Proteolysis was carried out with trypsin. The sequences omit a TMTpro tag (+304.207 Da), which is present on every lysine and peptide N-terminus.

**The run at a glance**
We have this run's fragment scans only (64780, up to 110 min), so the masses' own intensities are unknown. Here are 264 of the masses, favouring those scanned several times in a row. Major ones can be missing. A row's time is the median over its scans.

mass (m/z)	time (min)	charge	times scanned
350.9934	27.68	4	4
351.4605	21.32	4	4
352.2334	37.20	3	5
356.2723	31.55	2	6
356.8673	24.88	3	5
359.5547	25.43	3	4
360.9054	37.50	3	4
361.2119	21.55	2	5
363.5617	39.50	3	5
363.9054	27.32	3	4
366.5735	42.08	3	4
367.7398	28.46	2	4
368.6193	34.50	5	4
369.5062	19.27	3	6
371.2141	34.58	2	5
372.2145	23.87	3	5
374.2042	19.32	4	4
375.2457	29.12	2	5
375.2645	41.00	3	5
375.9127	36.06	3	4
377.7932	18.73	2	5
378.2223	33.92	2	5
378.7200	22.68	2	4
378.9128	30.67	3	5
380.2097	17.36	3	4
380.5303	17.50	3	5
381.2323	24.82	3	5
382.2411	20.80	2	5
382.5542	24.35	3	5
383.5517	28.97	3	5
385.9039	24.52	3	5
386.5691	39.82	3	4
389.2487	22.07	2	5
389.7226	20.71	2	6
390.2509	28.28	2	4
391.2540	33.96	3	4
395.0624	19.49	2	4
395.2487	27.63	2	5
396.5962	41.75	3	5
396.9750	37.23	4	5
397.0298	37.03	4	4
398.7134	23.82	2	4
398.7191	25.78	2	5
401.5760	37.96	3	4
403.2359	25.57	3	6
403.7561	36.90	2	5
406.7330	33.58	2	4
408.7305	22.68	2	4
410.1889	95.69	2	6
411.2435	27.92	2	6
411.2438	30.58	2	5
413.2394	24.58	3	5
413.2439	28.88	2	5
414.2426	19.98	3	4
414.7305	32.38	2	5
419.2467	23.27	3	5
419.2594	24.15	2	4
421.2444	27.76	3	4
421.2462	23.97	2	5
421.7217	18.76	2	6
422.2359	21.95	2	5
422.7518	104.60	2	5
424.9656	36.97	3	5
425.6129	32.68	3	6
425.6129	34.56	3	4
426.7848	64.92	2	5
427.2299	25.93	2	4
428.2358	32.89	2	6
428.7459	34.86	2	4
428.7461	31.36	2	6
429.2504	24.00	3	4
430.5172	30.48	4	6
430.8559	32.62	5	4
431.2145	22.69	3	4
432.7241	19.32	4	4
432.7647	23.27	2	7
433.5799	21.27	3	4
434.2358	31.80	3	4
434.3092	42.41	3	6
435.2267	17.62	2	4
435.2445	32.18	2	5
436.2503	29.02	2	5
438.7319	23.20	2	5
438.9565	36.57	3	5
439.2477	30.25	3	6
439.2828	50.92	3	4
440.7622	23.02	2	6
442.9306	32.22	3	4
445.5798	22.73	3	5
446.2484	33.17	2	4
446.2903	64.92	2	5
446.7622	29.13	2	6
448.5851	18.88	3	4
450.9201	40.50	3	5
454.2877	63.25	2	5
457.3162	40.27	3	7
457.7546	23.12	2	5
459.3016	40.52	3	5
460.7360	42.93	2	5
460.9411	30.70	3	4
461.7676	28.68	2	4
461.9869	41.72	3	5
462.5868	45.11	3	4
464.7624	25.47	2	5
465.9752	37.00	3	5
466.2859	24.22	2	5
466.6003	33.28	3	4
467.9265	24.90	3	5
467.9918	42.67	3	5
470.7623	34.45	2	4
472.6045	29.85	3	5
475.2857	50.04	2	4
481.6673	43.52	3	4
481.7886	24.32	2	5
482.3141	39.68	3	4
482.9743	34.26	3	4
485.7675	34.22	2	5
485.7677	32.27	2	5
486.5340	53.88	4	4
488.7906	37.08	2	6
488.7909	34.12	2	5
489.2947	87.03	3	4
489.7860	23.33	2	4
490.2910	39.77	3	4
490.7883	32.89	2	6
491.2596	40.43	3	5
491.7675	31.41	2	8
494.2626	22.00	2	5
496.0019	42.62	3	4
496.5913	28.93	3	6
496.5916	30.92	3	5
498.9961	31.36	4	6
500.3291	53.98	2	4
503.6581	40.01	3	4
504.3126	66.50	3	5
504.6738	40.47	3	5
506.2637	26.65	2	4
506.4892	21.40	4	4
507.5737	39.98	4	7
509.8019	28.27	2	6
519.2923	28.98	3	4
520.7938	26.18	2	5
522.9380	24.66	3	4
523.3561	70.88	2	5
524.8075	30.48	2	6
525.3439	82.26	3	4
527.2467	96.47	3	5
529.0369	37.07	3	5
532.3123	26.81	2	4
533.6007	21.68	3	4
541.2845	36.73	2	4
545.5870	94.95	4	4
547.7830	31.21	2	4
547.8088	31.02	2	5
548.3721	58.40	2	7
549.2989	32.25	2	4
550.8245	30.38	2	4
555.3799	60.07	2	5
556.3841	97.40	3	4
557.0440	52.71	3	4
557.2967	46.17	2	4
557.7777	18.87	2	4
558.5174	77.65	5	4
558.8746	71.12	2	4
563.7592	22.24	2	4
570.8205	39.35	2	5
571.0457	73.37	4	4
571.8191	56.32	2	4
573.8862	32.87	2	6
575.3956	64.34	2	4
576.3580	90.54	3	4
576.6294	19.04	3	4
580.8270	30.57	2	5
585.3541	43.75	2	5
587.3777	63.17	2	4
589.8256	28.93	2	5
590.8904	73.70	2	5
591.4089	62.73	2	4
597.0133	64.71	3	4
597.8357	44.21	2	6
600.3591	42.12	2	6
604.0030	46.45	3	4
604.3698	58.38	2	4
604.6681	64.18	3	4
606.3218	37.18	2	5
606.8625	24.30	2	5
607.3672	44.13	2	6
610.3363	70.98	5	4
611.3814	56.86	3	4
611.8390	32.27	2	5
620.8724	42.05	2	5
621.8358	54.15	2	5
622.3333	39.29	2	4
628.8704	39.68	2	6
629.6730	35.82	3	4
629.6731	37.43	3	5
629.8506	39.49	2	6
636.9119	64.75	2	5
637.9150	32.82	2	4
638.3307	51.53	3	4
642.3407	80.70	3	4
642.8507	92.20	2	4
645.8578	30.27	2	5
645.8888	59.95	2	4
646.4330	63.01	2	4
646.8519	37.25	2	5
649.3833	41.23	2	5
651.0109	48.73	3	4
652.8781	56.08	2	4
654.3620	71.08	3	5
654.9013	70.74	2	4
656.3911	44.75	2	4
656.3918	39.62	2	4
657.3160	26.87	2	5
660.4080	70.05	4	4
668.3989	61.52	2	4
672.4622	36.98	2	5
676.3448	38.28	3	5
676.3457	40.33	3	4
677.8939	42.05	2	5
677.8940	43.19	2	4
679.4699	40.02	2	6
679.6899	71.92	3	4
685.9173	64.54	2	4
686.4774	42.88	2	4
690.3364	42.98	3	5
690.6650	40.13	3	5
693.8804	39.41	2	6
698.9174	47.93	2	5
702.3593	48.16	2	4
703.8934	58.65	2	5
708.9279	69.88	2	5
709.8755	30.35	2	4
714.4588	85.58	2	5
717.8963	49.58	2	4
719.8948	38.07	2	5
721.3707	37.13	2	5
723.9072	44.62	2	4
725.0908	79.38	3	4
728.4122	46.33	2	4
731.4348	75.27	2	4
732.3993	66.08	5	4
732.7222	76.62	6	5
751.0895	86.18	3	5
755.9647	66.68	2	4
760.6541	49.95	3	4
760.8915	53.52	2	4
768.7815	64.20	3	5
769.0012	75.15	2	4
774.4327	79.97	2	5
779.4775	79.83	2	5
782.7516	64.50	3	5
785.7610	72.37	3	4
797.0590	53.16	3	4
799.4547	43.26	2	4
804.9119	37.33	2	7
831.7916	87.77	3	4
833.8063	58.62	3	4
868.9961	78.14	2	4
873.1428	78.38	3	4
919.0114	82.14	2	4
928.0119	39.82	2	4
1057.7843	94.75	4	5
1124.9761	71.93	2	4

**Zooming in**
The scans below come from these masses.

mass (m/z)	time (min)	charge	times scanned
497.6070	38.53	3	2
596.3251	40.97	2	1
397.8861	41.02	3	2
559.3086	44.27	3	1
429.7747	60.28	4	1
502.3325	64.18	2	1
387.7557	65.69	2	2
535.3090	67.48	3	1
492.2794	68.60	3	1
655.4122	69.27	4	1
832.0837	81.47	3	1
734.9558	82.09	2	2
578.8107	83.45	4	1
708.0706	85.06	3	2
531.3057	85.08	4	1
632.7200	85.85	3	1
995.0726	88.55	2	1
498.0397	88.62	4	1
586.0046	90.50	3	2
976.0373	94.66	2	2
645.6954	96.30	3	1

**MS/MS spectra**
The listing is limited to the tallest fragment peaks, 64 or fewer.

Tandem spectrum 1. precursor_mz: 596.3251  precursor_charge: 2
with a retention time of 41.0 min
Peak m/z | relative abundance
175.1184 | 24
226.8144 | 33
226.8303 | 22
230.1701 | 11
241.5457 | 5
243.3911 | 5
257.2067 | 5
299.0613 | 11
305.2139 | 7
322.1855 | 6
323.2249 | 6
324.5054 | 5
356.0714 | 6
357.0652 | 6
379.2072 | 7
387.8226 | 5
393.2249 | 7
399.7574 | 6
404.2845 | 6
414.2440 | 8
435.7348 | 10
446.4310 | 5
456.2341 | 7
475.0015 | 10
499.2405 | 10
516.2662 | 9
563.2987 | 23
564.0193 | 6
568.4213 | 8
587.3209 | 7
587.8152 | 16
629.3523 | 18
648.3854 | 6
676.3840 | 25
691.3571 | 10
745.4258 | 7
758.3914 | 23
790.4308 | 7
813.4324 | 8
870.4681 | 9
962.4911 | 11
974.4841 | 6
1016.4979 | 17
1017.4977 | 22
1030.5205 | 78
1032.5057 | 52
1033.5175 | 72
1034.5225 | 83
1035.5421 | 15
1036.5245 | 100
Fragment assignments: 175.1184 (y1 +R) | 322.1855 (y2 +F) | 379.2072 (y3 +G) | 516.2662 (y4 +H) | 629.3523 (y5 +I) | 758.3914 (y6 +E) | 563.2987 (b2 +EE) | 676.3840 (b3 +I) | 813.4324 (b4 +H) | 870.4681 (b5 +G) | 435.7348 (b5^2) | 499.2405 (y4-NH3) | 648.3854 (a3) | 587.3209 (precursor-H2O^2) | 587.8152 (precursor-NH3^2) | 305.2139 (cleaved tag)
Call: EEIHGFR
Posterior probability: 99%
Could also be: n/a

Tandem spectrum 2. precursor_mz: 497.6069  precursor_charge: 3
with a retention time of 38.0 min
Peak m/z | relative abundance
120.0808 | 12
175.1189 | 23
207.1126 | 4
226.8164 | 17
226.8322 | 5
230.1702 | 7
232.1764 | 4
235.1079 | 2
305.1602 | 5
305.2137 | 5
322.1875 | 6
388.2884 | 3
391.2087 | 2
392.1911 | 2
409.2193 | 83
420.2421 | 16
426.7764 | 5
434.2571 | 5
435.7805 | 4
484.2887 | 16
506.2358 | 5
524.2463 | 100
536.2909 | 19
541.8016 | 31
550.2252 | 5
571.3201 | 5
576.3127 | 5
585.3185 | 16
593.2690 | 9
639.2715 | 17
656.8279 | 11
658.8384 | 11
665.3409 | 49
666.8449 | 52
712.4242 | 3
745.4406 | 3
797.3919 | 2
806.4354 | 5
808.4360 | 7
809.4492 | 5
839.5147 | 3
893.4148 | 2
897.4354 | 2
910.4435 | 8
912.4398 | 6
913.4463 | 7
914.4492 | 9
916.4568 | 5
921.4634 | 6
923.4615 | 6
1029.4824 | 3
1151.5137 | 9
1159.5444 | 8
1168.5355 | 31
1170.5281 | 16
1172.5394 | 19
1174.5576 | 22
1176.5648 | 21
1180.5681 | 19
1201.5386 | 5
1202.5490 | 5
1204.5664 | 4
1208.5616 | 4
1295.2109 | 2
Fragment assignments: 175.1189 (y1 +R) | 322.1875 (y2 +F) | 409.2193 (y3 +S) | 524.2463 (y4 +D) | 639.2715 (y5 +N[Deamidated]) | 536.2909 (y6^2 +K) | 420.2421 (b1 +D) | 426.7764 (b2^2 +K) | 484.2887 (b3^2 +N[Deamidated]) | 541.8016 (b4^2 +D) | 585.3185 (b5^2 +S) | 305.1602 (y2-NH3) | 391.2087 (y3-H2O) | 392.1911 (y3-NH3) | 506.2358 (y4-H2O) | 576.3127 (b5-H2O^2) | 207.1126 (SF-CO internal) | 235.1079 (SF internal) | 120.0808 (immonium F) | 305.2137 (cleaved tag)
Call: DKN[Deamidated]DSFR
Posterior probability: 99%
Could also be: n/a

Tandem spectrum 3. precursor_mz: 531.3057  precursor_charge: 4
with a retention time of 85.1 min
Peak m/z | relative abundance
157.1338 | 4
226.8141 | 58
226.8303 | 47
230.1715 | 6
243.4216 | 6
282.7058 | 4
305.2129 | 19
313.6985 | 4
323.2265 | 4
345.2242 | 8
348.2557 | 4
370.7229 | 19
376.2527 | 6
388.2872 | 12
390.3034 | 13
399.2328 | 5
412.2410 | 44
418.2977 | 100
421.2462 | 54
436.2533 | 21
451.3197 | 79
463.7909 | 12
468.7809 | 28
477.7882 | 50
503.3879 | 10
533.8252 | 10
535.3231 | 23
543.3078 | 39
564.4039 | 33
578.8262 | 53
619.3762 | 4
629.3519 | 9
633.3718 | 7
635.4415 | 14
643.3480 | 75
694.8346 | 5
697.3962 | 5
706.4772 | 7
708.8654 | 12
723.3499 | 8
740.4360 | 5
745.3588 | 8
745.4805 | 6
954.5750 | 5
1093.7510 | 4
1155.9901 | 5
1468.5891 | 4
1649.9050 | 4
Fragment assignments: 451.3197 (y1 +K) | 564.4039 (y2 +L) | 282.7058 (y2^2) | 635.4415 (y3 +A) | 706.4772 (y4 +A) | 376.2527 (b1 +A) | 313.6985 (b3^2 +HL) | 740.4360 (b4 +N) | 370.7229 (b4^2) | 421.2462 (b5^2 +T) | 954.5750 (b6 +L) | 477.7882 (b6^2) | 543.3078 (b7^2 +M) | 578.8262 (b8^2 +A) | 643.3480 (b9^2 +E) | 708.8654 (b10^2 +M) | 412.2410 (b5-H2O^2) | 468.7809 (b6-H2O^2) | 348.2557 (a1) | 305.2129 (cleaved tag)
Call: AHLNTLMAEMAALK
Posterior probability: 99%
Could also be: n/a

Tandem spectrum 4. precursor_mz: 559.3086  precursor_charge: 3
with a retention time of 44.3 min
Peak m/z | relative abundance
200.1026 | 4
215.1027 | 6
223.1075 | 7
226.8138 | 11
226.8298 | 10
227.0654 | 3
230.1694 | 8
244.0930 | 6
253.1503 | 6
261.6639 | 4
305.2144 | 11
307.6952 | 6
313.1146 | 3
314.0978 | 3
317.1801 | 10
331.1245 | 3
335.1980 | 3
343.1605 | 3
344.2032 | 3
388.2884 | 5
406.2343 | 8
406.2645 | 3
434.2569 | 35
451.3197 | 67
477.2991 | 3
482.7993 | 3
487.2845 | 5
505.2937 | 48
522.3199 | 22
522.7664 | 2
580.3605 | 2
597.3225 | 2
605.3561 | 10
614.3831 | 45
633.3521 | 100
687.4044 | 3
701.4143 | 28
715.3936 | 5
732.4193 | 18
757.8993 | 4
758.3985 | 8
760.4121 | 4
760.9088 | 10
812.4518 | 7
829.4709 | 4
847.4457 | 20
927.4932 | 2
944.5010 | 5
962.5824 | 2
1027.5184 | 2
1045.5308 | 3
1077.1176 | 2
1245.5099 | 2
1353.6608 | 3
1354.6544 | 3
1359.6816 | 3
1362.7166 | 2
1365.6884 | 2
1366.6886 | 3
Fragment assignments: 451.3197 (y1 +K) | 614.3831 (y2 +Y) | 307.6952 (y2^2) | 701.4143 (y3 +S) | 829.4709 (y4 +Q) | 944.5010 (y5 +D) | 434.2569 (b1 +E) | 505.2937 (b2 +A) | 633.3521 (b3 +Q) | 732.4193 (b4 +V) | 847.4457 (b5 +D) | 812.4518 (y4-NH3) | 406.2343 (y4-H2O^2) | 487.2845 (b2-H2O) | 715.3936 (b4-NH3) | 406.2645 (a1) | 477.2991 (a2) | 605.3561 (a3) | 200.1026 (AQ internal) | 215.1027 (VD internal) | 244.0930 (DQ internal) | 313.1146 (DQS-H2O internal) | 331.1245 (DQS internal) | 343.1605 (QVD internal) | 305.2144 (cleaved tag)
Call: EAQVDQSYK
Posterior probability: 99%
Could also be: n/a

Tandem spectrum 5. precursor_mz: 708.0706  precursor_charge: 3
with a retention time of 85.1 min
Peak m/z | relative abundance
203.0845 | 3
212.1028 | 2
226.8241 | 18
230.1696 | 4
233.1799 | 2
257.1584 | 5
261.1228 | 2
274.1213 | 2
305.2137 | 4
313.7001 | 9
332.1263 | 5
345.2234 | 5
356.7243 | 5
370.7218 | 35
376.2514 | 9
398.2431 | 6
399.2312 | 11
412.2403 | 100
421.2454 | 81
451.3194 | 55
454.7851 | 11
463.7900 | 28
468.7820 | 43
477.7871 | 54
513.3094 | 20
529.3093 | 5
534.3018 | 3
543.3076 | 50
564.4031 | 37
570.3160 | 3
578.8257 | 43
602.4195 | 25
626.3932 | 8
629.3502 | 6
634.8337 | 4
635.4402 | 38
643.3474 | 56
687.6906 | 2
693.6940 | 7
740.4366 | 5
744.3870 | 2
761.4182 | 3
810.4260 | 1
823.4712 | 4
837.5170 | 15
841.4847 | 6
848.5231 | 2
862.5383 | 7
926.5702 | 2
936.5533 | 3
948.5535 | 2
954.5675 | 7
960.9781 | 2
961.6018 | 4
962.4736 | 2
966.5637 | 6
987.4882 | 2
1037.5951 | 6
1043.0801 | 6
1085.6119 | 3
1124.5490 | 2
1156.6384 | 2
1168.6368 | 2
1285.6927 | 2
The same neutral mass as scan 3, at another charge and at about the same time. Shared peaks include scan 3's b6, b6^2, b7^2, b8^2, b9^2, y1, y2 and y3.
Fragment assignments: 451.3194 (y1 +K) | 564.4031 (y2 +L) | 635.4402 (y3 +A) | 837.5170 (y5 +MA) | 966.5637 (y6 +E) | 1037.5951 (y7 +A) | 1168.6368 (y8 +M) | 376.2514 (b1 +A) | 513.3094 (b2 +H) | 257.1584 (b2^2) | 626.3932 (b3 +L) | 313.7001 (b3^2) | 740.4366 (b4 +N) | 370.7218 (b4^2) | 841.4847 (b5 +T) | 421.2454 (b5^2) | 954.5675 (b6 +L) | 477.7871 (b6^2) | 1085.6119 (b7 +M) | 543.3076 (b7^2) | 1156.6384 (b8 +A) | 578.8257 (b8^2) | 1285.6927 (b9 +E) | 643.3474 (b9^2) | 744.3870 (b11^2 +MA) | 948.5535 (y6-H2O) | 823.4712 (b5-H2O) | 412.2403 (b5-H2O^2) | 936.5533 (b6-H2O) | 468.7820 (b6-H2O^2) | 534.3018 (b7-H2O^2) | 570.3160 (b8-NH3^2) | 634.8337 (b9-NH3^2) | 926.5702 (a6) | 203.0845 (MA internal) | 274.1213 (MAA internal) | 332.1263 (MAE internal) | 305.2137 (cleaved tag)
Call: AHLNTLMAEMAALK
Posterior probability: 99%
Could also be: n/a

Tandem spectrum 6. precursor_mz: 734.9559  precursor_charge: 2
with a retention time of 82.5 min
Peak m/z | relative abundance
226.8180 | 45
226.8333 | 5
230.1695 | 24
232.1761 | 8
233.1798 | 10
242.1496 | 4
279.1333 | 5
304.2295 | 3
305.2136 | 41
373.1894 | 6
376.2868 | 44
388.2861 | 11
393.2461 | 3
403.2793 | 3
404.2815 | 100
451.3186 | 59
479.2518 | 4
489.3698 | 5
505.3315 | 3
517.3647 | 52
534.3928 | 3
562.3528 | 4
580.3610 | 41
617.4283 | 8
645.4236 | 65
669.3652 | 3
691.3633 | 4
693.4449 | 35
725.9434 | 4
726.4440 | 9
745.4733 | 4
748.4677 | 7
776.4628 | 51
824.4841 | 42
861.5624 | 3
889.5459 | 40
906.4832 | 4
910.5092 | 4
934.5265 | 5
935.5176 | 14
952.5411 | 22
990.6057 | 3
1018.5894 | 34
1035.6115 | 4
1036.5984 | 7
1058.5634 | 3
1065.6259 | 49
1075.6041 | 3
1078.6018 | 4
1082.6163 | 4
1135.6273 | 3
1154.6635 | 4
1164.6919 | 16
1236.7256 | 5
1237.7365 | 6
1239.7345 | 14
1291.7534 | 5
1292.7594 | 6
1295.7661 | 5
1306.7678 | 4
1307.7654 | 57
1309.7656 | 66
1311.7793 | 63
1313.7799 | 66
Fragment assignments: 451.3186 (y1 +K) | 580.3610 (y2 +E) | 693.4449 (y3 +L) | 824.4841 (y4 +M) | 952.5411 (y5 +Q) | 1065.6259 (y6 +L) | 404.2815 (b1 +V) | 517.3647 (b2 +L) | 645.4236 (b3 +Q) | 776.4628 (b4 +M) | 889.5459 (b5 +L) | 1018.5894 (b6 +E) | 562.3528 (y2-H2O) | 934.5265 (y5-H2O) | 935.5176 (y5-NH3) | 376.2868 (a1) | 489.3698 (a2) | 617.4283 (a3) | 748.4677 (a4) | 725.9434 (precursor-H2O^2) | 726.4440 (precursor-NH3^2) | 242.1496 (LQ internal) | 373.1894 (LQM internal) | 305.2136 (cleaved tag)
Call: VLQMLEK
Posterior probability: 99%
Could also be: n/a

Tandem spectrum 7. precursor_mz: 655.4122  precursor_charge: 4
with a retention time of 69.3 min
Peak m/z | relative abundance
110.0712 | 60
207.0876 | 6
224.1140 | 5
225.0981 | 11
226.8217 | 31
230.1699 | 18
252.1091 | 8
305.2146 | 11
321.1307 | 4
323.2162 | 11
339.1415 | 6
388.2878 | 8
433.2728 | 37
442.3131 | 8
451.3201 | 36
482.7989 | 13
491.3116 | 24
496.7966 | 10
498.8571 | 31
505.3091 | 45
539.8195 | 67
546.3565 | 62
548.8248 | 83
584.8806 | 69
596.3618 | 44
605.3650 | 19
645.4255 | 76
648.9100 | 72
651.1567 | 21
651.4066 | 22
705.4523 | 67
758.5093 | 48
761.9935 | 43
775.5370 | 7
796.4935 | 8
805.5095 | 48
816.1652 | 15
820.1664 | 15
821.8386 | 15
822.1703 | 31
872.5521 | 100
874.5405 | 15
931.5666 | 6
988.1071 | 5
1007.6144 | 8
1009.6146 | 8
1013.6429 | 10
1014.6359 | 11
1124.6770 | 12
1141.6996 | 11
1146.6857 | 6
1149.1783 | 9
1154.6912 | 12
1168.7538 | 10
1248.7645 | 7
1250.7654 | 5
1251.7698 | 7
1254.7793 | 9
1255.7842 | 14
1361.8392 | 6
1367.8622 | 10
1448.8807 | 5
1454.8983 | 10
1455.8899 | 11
Fragment assignments: 451.3201 (y1 +K) | 442.3131 (y2^2 +K) | 498.8571 (y3^2 +L) | 1168.7538 (y5 +GD) | 584.8806 (y5^2) | 648.9100 (y6^2 +Q) | 705.4523 (y7^2 +I) | 761.9935 (y8^2 +L) | 805.5095 (y9^2 +S) | 433.2728 (b1 +Q) | 546.3565 (b2 +L) | 645.4255 (b3 +V) | 758.5093 (b4 +L) | 872.5521 (b5 +N) | 1009.6146 (b6 +H) | 505.3091 (b6^2) | 548.8248 (b7^2 +S) | 605.3650 (b8^2 +L) | 496.7966 (b6-NH3^2) | 539.8195 (b7-H2O^2) | 596.3618 (b8-H2O^2) | 651.1567 (precursor-NH3^4) | 207.0876 (HS-H2O internal) | 224.1140 (NH-CO internal) | 225.0981 (HS internal) | 252.1091 (NH internal) | 321.1307 (NHS-H2O internal) | 339.1415 (NHS internal) | 110.0712 (immonium H) | 305.2146 (cleaved tag) | 651.4066 (precursor-NH3^4+i)
Call: QLVLNHSLIQGDLKK
Posterior probability: 99%
Could also be: n/a

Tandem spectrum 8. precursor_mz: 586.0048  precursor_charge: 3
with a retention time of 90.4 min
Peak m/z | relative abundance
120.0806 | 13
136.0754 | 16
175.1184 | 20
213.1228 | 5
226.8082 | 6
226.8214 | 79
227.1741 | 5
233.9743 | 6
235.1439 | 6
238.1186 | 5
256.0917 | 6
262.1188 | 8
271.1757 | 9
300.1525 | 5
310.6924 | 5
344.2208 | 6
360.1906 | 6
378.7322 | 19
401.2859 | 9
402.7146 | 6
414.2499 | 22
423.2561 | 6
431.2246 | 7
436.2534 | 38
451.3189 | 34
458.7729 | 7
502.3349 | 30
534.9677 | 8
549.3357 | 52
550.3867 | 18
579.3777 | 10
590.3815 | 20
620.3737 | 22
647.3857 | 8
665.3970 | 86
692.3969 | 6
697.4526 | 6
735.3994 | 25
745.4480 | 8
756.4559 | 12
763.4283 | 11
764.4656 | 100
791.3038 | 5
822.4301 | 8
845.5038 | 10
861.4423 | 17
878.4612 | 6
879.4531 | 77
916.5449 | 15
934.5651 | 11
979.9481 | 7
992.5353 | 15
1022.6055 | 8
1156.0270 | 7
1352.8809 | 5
Fragment assignments: 175.1184 (y1 +R) | 401.2859 (y3 +LL) | 502.3349 (y4 +T) | 665.3970 (y5 +Y) | 764.4656 (y6 +V) | 934.5651 (y8 +GI) | 436.2534 (b1 +M) | 549.3357 (b2 +L) | 620.3737 (b3 +A) | 735.3994 (b4 +D) | 822.4301 (b5 +S) | 879.4531 (b6 +G) | 992.5353 (b7 +I) | 271.1757 (y2-NH3) | 647.3857 (y5-H2O) | 861.4423 (b6-H2O) | 227.1741 (LL internal) | 300.1525 (LAD internal) | 136.0754 (immonium Y)
Call: MLADSGIVYTLLR
Posterior probability: 99%
Could also be: n/a

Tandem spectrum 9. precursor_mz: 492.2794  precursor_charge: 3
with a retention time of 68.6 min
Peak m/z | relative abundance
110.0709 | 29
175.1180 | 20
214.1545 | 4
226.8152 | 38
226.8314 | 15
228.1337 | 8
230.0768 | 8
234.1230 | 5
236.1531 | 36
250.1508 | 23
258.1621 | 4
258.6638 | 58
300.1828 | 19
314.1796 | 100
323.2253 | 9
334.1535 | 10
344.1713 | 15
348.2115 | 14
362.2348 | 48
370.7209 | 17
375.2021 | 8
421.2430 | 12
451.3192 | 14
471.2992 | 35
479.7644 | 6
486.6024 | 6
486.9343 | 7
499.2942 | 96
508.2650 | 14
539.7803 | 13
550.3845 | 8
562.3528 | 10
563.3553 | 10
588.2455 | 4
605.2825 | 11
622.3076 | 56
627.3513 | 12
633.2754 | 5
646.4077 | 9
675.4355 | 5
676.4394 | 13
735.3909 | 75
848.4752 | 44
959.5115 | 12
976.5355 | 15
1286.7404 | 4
Fragment assignments: 175.1180 (y1 +R) | 508.2650 (y3 +FW) | 622.3076 (y4 +N) | 735.3909 (y5 +I) | 848.4752 (y6 +L) | 976.5355 (y7 +Q) | 362.2348 (b1 +G) | 499.2942 (b2 +H) | 250.1508 (b2^2) | 627.3513 (b3 +Q) | 314.1796 (b3^2) | 370.7209 (b4^2 +L) | 344.1713 (y2-NH3) | 605.2825 (y4-NH3) | 959.5115 (y7-NH3) | 471.2992 (a2) | 486.6024 (precursor-NH3^3) | 228.1337 (IN internal) | 334.1535 (FW internal) | 375.2021 (INF internal) | 110.0709 (immonium H) | 486.9343 (precursor-NH3^3+i)
Call: GHQLINFWR
Posterior probability: 99%
Could also be: n/a

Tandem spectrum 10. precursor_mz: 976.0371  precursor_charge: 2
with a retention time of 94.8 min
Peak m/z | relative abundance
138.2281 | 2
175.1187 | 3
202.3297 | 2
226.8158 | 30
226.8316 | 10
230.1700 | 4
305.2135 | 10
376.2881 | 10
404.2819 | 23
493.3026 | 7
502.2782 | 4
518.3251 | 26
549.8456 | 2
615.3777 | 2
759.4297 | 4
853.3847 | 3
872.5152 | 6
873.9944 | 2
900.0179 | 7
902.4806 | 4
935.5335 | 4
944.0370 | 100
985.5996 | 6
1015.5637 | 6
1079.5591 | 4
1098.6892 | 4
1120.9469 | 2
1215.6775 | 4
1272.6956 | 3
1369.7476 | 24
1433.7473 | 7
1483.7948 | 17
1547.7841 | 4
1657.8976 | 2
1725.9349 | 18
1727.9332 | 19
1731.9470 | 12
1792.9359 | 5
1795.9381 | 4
Fragment assignments: 175.1187 (y1 +R) | 853.3847 (y7) | 1079.5591 (y9 +IL) | 1433.7473 (y13) | 1547.7841 (y14 +N) | 404.2819 (b1 +V) | 518.3251 (b2 +N) | 615.3777 (b3 +P) | 759.4297 (b5 +GS) | 872.5152 (b6 +I) | 985.5996 (b7 +I) | 1098.6892 (b8 +L) | 502.2782 (y4-CH4SO) | 902.4806 (y8-CH4SO) | 1015.5637 (y9-CH4SO) | 1215.6775 (y11-CH4SO) | 1272.6956 (y12-CH4SO) | 1369.7476 (y13-CH4SO) | 1483.7948 (y14-CH4SO) | 376.2881 (a1) | 944.0370 (precursor-CH4SO^2) | 305.2135 (cleaved tag)
Call: VNPGSIILSAEMM[Oxidation]LR
Posterior probability: 50%
Could also be: VNPGSIILSAEM[Oxidation]MLR 45%
These differ only in where the modification sits.

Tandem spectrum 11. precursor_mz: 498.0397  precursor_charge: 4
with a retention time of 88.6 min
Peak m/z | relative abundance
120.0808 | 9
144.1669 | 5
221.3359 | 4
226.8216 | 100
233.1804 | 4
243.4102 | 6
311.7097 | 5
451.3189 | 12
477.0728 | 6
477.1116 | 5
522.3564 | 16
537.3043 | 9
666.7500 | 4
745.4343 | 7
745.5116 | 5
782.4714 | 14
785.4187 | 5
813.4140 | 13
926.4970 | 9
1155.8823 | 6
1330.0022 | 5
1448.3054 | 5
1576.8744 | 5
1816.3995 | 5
Fragment assignments: 451.3189 (y1 +K) | 522.3564 (y2 +A) | 782.4714 (y4 +PY) | 537.3043 (b2 +MT) | 813.4140 (b4 +FE) | 926.4970 (b5 +L) | 785.4187 (a4) | 120.0808 (immonium F)
Call: MTFELPALPYAK
Posterior probability: 99%
Could also be: n/a

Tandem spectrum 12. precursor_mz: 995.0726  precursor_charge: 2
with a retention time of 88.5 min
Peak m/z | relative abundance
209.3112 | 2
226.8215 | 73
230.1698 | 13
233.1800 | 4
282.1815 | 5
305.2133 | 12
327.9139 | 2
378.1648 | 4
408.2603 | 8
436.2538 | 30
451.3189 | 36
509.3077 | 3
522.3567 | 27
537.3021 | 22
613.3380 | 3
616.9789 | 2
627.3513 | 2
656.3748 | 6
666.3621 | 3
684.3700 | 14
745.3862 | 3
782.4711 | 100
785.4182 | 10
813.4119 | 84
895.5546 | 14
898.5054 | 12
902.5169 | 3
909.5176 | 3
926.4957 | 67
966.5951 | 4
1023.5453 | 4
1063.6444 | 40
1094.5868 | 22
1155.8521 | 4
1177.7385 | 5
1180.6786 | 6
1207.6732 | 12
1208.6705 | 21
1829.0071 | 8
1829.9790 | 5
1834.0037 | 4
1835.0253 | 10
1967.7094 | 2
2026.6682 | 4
The same neutral mass as scan 11, in a different charge state and at about the same time. The peaks in common include scan 11's b2, b4, b5, y1, y2 and y4.
Fragment assignments: 451.3189 (y1 +K) | 522.3567 (y2 +A) | 782.4711 (y4 +PY) | 895.5546 (y5 +L) | 966.5951 (y6 +A) | 1063.6444 (y7 +P) | 436.2538 (b1 +M) | 537.3021 (b2 +T) | 684.3700 (b3 +F) | 813.4119 (b4 +E) | 926.4957 (b5 +L) | 1023.5453 (b6 +P) | 1094.5868 (b7 +A) | 1207.6732 (b8 +L) | 666.3621 (b3-H2O) | 408.2603 (a1) | 509.3077 (a2) | 656.3748 (a3) | 785.4182 (a4) | 898.5054 (a5) | 282.1815 (LPA internal) | 378.1648 (TFE internal) | 305.2133 (cleaved tag)
Call: MTFELPALPYAK
Posterior probability: 99%
Could also be: n/a

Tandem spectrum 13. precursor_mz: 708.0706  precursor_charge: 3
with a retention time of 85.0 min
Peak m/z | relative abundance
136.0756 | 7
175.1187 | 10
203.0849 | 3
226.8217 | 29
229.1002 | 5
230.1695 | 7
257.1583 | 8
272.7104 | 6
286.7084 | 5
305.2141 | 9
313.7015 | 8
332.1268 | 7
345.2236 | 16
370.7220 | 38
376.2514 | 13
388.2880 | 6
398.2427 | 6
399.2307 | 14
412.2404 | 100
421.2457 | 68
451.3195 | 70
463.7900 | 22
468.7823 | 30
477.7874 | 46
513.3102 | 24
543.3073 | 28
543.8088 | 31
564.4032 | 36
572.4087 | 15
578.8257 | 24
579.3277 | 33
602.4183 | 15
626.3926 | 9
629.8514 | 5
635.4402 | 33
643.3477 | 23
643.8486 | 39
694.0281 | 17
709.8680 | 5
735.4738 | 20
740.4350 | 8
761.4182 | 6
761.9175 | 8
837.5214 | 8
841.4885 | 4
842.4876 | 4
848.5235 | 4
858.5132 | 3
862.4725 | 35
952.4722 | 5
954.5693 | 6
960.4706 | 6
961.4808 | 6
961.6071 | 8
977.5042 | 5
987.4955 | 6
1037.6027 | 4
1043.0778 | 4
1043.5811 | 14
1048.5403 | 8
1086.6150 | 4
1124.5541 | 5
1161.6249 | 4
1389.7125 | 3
The same precursor as scan 5 and at about the same time. Shared peaks include that scan's b7^2, b8^2, b9^2, y1, y2, y3, y5 and y7.
Fragment assignments: 451.3195 (y1 +K) | 564.4032 (y2 +L) | 635.4402 (y3 +A) | 837.5214 (y5 +MA) | 1037.6027 (y7 +AE) | 376.2514 (b1 +A) | 513.3102 (b2 +H) | 257.1583 (b2^2) | 626.3926 (b3 +L) | 313.7015 (b3^2) | 740.4350 (b4 +N) | 370.7220 (b4^2) | 841.4885 (b5 +T) | 421.2457 (b5^2) | 954.5693 (b6 +L) | 477.7874 (b6^2) | 543.3073 (b7^2 +M) | 578.8257 (b8^2 +A) | 643.3477 (b9^2 +E) | 412.2404 (b5-H2O^2) | 468.7823 (b6-H2O^2) | 203.0849 (MA internal) | 332.1268 (MAE internal) | 305.2141 (cleaved tag) | 543.8088 (b7^2+i) | 579.3277 (b8^2+i)
Call: AHLNTLMAEMAALK
Posterior probability: 99%
Could also be: n/a

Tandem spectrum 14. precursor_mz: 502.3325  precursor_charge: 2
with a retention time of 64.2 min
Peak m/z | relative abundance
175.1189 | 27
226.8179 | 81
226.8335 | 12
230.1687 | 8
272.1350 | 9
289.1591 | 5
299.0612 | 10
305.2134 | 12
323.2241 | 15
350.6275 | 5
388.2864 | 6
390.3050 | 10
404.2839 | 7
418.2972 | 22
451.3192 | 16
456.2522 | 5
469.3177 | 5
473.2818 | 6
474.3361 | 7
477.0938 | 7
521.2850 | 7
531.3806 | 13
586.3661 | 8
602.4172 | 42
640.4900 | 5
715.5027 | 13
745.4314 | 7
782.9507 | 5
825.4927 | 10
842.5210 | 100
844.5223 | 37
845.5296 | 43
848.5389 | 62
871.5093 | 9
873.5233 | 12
Fragment assignments: 175.1189 (y1 +R) | 473.2818 (y5) | 586.3661 (y6 +I) | 418.2972 (b1 +L) | 531.3806 (b2 +I) | 602.4172 (b3 +A) | 456.2522 (y5-NH3) | 390.3050 (a1) | 305.2134 (cleaved tag)
Call: LIAGLGR
Posterior probability: 15%
Could also be: LIALGGR 15%; other 70%
The peaks leave doubt about the order of one residue pair.

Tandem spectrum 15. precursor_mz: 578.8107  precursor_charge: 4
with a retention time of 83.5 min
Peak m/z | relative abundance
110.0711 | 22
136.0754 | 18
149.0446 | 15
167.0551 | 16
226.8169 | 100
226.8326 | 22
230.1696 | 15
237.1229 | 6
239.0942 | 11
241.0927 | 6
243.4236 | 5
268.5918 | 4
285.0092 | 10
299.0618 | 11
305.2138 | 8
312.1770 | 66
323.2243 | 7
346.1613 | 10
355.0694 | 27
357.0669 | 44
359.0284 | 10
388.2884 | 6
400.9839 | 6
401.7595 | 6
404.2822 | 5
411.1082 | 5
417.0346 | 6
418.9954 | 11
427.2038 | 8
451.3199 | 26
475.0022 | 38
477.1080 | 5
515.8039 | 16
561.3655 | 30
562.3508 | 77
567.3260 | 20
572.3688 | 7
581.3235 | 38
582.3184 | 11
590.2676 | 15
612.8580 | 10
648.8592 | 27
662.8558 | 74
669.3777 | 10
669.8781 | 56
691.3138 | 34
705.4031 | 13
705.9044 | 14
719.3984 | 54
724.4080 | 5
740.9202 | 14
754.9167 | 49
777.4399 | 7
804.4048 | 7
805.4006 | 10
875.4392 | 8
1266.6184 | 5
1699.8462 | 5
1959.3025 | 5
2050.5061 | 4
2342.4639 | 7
Fragment assignments: 312.1770 (y2 +HR) | 427.2038 (y3 +D) | 590.2676 (y4 +Y) | 691.3138 (y5 +T) | 346.1613 (y5^2) | 804.4048 (y6 +L) | 875.4392 (y7 +A) | 404.2822 (b1 +V) | 401.7595 (b4^2 +EIR) | 515.8039 (b6^2 +PM) | 581.3235 (b7^2 +M) | 662.8558 (b8^2 +Y) | 719.3984 (b9^2 +L) | 754.9167 (b10^2 +A) | 110.0711 (immonium H) | 136.0754 (immonium Y) | 305.2138 (cleaved tag)
Call: VEIRPMMYLALTYDHR
Posterior probability: 99%
Could also be: n/a

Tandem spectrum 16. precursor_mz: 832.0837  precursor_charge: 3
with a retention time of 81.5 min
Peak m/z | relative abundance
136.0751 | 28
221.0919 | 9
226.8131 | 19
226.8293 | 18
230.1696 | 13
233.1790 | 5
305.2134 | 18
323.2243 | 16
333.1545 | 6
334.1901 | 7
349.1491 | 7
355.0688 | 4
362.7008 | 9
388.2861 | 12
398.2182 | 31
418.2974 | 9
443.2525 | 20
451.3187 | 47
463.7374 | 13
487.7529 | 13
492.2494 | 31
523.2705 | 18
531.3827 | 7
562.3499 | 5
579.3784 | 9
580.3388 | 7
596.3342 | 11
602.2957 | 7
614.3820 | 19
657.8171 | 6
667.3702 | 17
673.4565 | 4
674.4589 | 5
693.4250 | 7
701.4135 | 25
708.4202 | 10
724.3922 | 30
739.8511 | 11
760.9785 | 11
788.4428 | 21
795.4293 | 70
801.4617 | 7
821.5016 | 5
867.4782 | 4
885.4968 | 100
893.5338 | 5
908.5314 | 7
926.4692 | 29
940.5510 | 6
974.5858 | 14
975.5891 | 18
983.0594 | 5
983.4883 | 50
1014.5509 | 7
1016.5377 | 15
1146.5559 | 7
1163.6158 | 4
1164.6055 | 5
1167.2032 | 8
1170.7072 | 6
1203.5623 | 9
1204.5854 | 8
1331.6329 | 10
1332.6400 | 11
Fragment assignments: 451.3187 (y1 +K) | 614.3820 (y2 +Y) | 701.4135 (y3 +S) | 788.4428 (y4 +S) | 885.4968 (y5 +P) | 443.2525 (y5^2) | 1016.5377 (y6 +M) | 596.3342 (b3 +GSF) | 667.3702 (b4 +A) | 724.3922 (b5 +G) | 795.4293 (b6 +A) | 926.4692 (b7 +M) | 983.4883 (b8 +G) | 1146.5559 (b9 +Y) | 1331.6329 (b11 +GQ) | 867.4782 (y5-H2O) | 221.0919 (GY internal) | 333.1545 (GQF internal) | 349.1491 (YGQ internal) | 136.0751 (immonium Y) | 305.2134 (cleaved tag) | 1332.6400 (b11+i)
Call: GSFAGAMGYGQFMPSSYK
Posterior probability: 99%
Could also be: n/a

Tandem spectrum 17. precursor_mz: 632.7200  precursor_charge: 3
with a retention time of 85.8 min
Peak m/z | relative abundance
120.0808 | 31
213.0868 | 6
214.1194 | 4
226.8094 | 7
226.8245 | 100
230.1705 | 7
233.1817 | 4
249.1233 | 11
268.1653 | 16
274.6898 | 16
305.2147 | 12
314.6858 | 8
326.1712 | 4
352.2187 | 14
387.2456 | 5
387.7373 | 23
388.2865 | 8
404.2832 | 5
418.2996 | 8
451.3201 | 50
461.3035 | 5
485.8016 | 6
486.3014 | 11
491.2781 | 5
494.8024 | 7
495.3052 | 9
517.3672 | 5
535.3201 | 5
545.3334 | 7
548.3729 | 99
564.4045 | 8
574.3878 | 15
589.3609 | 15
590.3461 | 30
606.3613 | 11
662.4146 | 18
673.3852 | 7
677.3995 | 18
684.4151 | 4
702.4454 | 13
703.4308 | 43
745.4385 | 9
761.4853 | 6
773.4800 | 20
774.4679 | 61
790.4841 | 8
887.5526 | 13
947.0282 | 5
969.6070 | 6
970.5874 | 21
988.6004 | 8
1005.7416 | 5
Fragment assignments: 451.3201 (y1 +K) | 548.3729 (y2 +P) | 274.6898 (y2^2) | 662.4146 (y3 +N) | 761.4853 (y4 +V) | 491.2781 (b2 +Q[Deamidated]G) | 590.3461 (b3 +V) | 703.4308 (b4 +L) | 774.4679 (b5 +A) | 887.5526 (b6 +L) | 988.6004 (b7 +T) | 970.5874 (b7-H2O) | 214.1194 (VN internal) | 249.1233 (TF internal) | 120.0808 (immonium F) | 305.2147 (cleaved tag)
Call: Q[Deamidated]GVLALTFVNPK
Posterior probability: 98%
Could also be: n/a

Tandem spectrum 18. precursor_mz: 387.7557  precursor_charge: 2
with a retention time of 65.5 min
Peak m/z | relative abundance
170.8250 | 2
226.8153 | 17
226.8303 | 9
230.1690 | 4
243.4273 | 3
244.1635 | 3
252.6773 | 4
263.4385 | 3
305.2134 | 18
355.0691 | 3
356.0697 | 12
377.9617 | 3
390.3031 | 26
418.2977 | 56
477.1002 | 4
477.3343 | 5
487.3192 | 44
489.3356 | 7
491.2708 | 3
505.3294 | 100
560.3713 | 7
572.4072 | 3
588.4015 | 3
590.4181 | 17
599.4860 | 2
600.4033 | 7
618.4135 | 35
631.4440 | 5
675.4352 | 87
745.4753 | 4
Fragment assignments: -
Call: no confident match

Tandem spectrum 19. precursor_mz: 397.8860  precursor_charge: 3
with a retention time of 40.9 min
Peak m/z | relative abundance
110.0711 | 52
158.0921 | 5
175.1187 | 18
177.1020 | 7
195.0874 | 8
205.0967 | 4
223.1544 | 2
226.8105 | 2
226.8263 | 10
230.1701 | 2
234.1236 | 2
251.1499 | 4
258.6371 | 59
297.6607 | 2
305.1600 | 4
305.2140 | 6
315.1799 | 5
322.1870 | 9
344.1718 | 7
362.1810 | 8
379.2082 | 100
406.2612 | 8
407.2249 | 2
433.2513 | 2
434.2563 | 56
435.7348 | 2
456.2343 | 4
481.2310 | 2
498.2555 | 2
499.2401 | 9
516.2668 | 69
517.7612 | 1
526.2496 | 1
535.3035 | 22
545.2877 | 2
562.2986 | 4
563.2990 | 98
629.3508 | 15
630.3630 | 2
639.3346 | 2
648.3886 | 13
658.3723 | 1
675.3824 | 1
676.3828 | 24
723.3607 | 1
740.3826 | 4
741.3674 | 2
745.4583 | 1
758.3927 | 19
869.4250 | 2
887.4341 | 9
Same neutral mass as scan 1, in a different charge state and at about the same time. The peaks in common include that scan's b3, b5^2, y1, y2, y3, y4, y5 and y6.
Fragment assignments: 175.1187 (y1 +R) | 322.1870 (y2 +F) | 379.2082 (y3 +G) | 516.2668 (y4 +H) | 258.6371 (y4^2) | 629.3508 (y5 +I) | 315.1799 (y5^2) | 758.3927 (y6 +E) | 434.2563 (b1 +E) | 563.2990 (b2 +E) | 676.3828 (b3 +I) | 407.2249 (b4^2 +H) | 435.7348 (b5^2 +G) | 158.0921 (y1-NH3) | 305.1600 (y2-NH3) | 362.1810 (y3-NH3) | 498.2555 (y4-H2O) | 499.2401 (y4-NH3) | 740.3826 (y6-H2O) | 741.3674 (y6-NH3) | 545.2877 (b2-H2O) | 658.3723 (b3-H2O) | 406.2612 (a1) | 535.3035 (a2) | 648.3886 (a3) | 177.1020 (GF-CO internal) | 195.0874 (HG internal) | 205.0967 (GF internal) | 223.1544 (IH-CO internal) | 251.1499 (IH internal) | 110.0711 (immonium H) | 305.2140 (cleaved tag)
Call: EEIHGFR
Posterior probability: 99%
Could also be: n/a

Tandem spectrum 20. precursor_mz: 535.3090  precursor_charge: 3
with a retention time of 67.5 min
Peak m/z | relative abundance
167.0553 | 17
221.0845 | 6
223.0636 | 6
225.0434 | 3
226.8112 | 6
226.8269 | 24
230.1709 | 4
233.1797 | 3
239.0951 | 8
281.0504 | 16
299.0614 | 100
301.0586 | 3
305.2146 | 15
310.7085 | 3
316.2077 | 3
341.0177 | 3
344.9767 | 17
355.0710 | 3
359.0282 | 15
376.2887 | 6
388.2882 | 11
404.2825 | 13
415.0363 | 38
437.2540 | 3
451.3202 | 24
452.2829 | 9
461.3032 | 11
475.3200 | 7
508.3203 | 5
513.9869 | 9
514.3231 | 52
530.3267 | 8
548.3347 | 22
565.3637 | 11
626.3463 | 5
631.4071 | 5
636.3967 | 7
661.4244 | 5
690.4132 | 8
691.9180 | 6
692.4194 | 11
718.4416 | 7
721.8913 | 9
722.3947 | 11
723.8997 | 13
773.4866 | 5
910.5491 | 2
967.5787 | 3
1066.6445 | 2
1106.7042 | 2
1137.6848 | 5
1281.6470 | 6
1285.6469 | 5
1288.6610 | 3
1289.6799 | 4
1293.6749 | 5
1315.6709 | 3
Fragment assignments: -
Call: no reliable match

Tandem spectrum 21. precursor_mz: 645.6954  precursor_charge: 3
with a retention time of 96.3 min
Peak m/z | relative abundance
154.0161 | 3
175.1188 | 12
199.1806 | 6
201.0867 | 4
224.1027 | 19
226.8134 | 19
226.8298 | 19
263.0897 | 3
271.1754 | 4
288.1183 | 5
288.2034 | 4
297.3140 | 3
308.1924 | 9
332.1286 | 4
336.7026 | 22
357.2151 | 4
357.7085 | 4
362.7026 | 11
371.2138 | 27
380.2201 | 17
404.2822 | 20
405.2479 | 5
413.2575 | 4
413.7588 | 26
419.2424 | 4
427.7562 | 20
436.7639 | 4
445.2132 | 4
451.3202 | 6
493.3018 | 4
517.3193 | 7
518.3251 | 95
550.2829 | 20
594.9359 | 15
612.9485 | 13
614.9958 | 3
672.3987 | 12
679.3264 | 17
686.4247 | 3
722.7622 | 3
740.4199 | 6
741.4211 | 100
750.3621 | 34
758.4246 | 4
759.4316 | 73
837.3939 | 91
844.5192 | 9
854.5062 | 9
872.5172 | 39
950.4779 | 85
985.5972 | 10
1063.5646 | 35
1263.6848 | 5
Fragment assignments: 175.1188 (y1 +R) | 288.2034 (y2 +L) | 419.2424 (y3 +M) | 550.2829 (y4 +M) | 679.3264 (y5 +E) | 750.3621 (y6 +A) | 837.3939 (y7 +S) | 950.4779 (y8 +L) | 1063.5646 (y9 +I) | 1263.6848 (y11 +SI) | 404.2822 (b1 +V) | 518.3251 (b2 +N) | 672.3987 (b4 +PG) | 759.4316 (b5 +S) | 872.5172 (b6 +I) | 985.5972 (b7 +I) | 271.1754 (y2-NH3) | 741.4211 (b5-H2O) | 854.5062 (b6-H2O) | 844.5192 (a6) | 201.0867 (AE internal) | 263.0897 (MM internal) | 288.1183 (SAE internal) | 332.1286 (AEM internal)
Call: VNPGSIILSAEMMLR
Posterior probability: 99%
Could also be: n/a

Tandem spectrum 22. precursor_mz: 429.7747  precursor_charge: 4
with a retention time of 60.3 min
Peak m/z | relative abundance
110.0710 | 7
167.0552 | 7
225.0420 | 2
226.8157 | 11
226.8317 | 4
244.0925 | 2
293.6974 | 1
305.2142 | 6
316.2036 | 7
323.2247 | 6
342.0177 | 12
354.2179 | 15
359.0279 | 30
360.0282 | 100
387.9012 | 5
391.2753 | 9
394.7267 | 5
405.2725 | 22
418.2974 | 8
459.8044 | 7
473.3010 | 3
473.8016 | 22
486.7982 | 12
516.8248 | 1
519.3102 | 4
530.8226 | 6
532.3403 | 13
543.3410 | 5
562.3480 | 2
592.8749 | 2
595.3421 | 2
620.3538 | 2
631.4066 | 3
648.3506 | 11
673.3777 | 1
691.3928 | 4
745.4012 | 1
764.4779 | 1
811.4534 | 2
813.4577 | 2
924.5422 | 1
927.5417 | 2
Fragment assignments: 486.7982 (y5^2) | 543.3410 (y6^2 +I) | 592.8749 (y7^2 +V) | 418.2974 (b1 +L) | 532.3403 (b2 +N) | 631.4066 (b3 +V) | 110.0710 (immonium H) | 305.2142 (cleaved tag)
Call: LNVIDLHKR
Posterior probability: 90%
Could also be: n/a

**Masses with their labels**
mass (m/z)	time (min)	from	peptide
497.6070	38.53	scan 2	DKN[Deamidated]DSFR
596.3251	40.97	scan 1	EEIHGFR
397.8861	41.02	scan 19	EEIHGFR
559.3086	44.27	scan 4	EAQVDQSYK
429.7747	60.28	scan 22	LNVIDLHKR
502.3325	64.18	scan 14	LIAGLGR (only a guess)
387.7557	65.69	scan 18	no label
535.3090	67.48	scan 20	no label
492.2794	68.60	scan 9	GHQLINFWR
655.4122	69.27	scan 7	QLVLNHSLIQGDLKK
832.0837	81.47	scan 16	GSFAGAMGYGQFMPSSYK
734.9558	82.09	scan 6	VLQMLEK
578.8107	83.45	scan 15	VEIRPMMYLALTYDHR
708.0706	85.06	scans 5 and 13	AHLNTLMAEMAALK
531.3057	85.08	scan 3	AHLNTLMAEMAALK
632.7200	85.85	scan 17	Q[Deamidated]GVLALTFVNPK
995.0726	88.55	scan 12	MTFELPALPYAK
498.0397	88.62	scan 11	MTFELPALPYAK
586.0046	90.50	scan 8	MLADSGIVYTLLR
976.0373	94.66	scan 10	VNPGSIILSAEMM[Oxidation]LR (site uncertain)
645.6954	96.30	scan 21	VNPGSIILSAEMMLR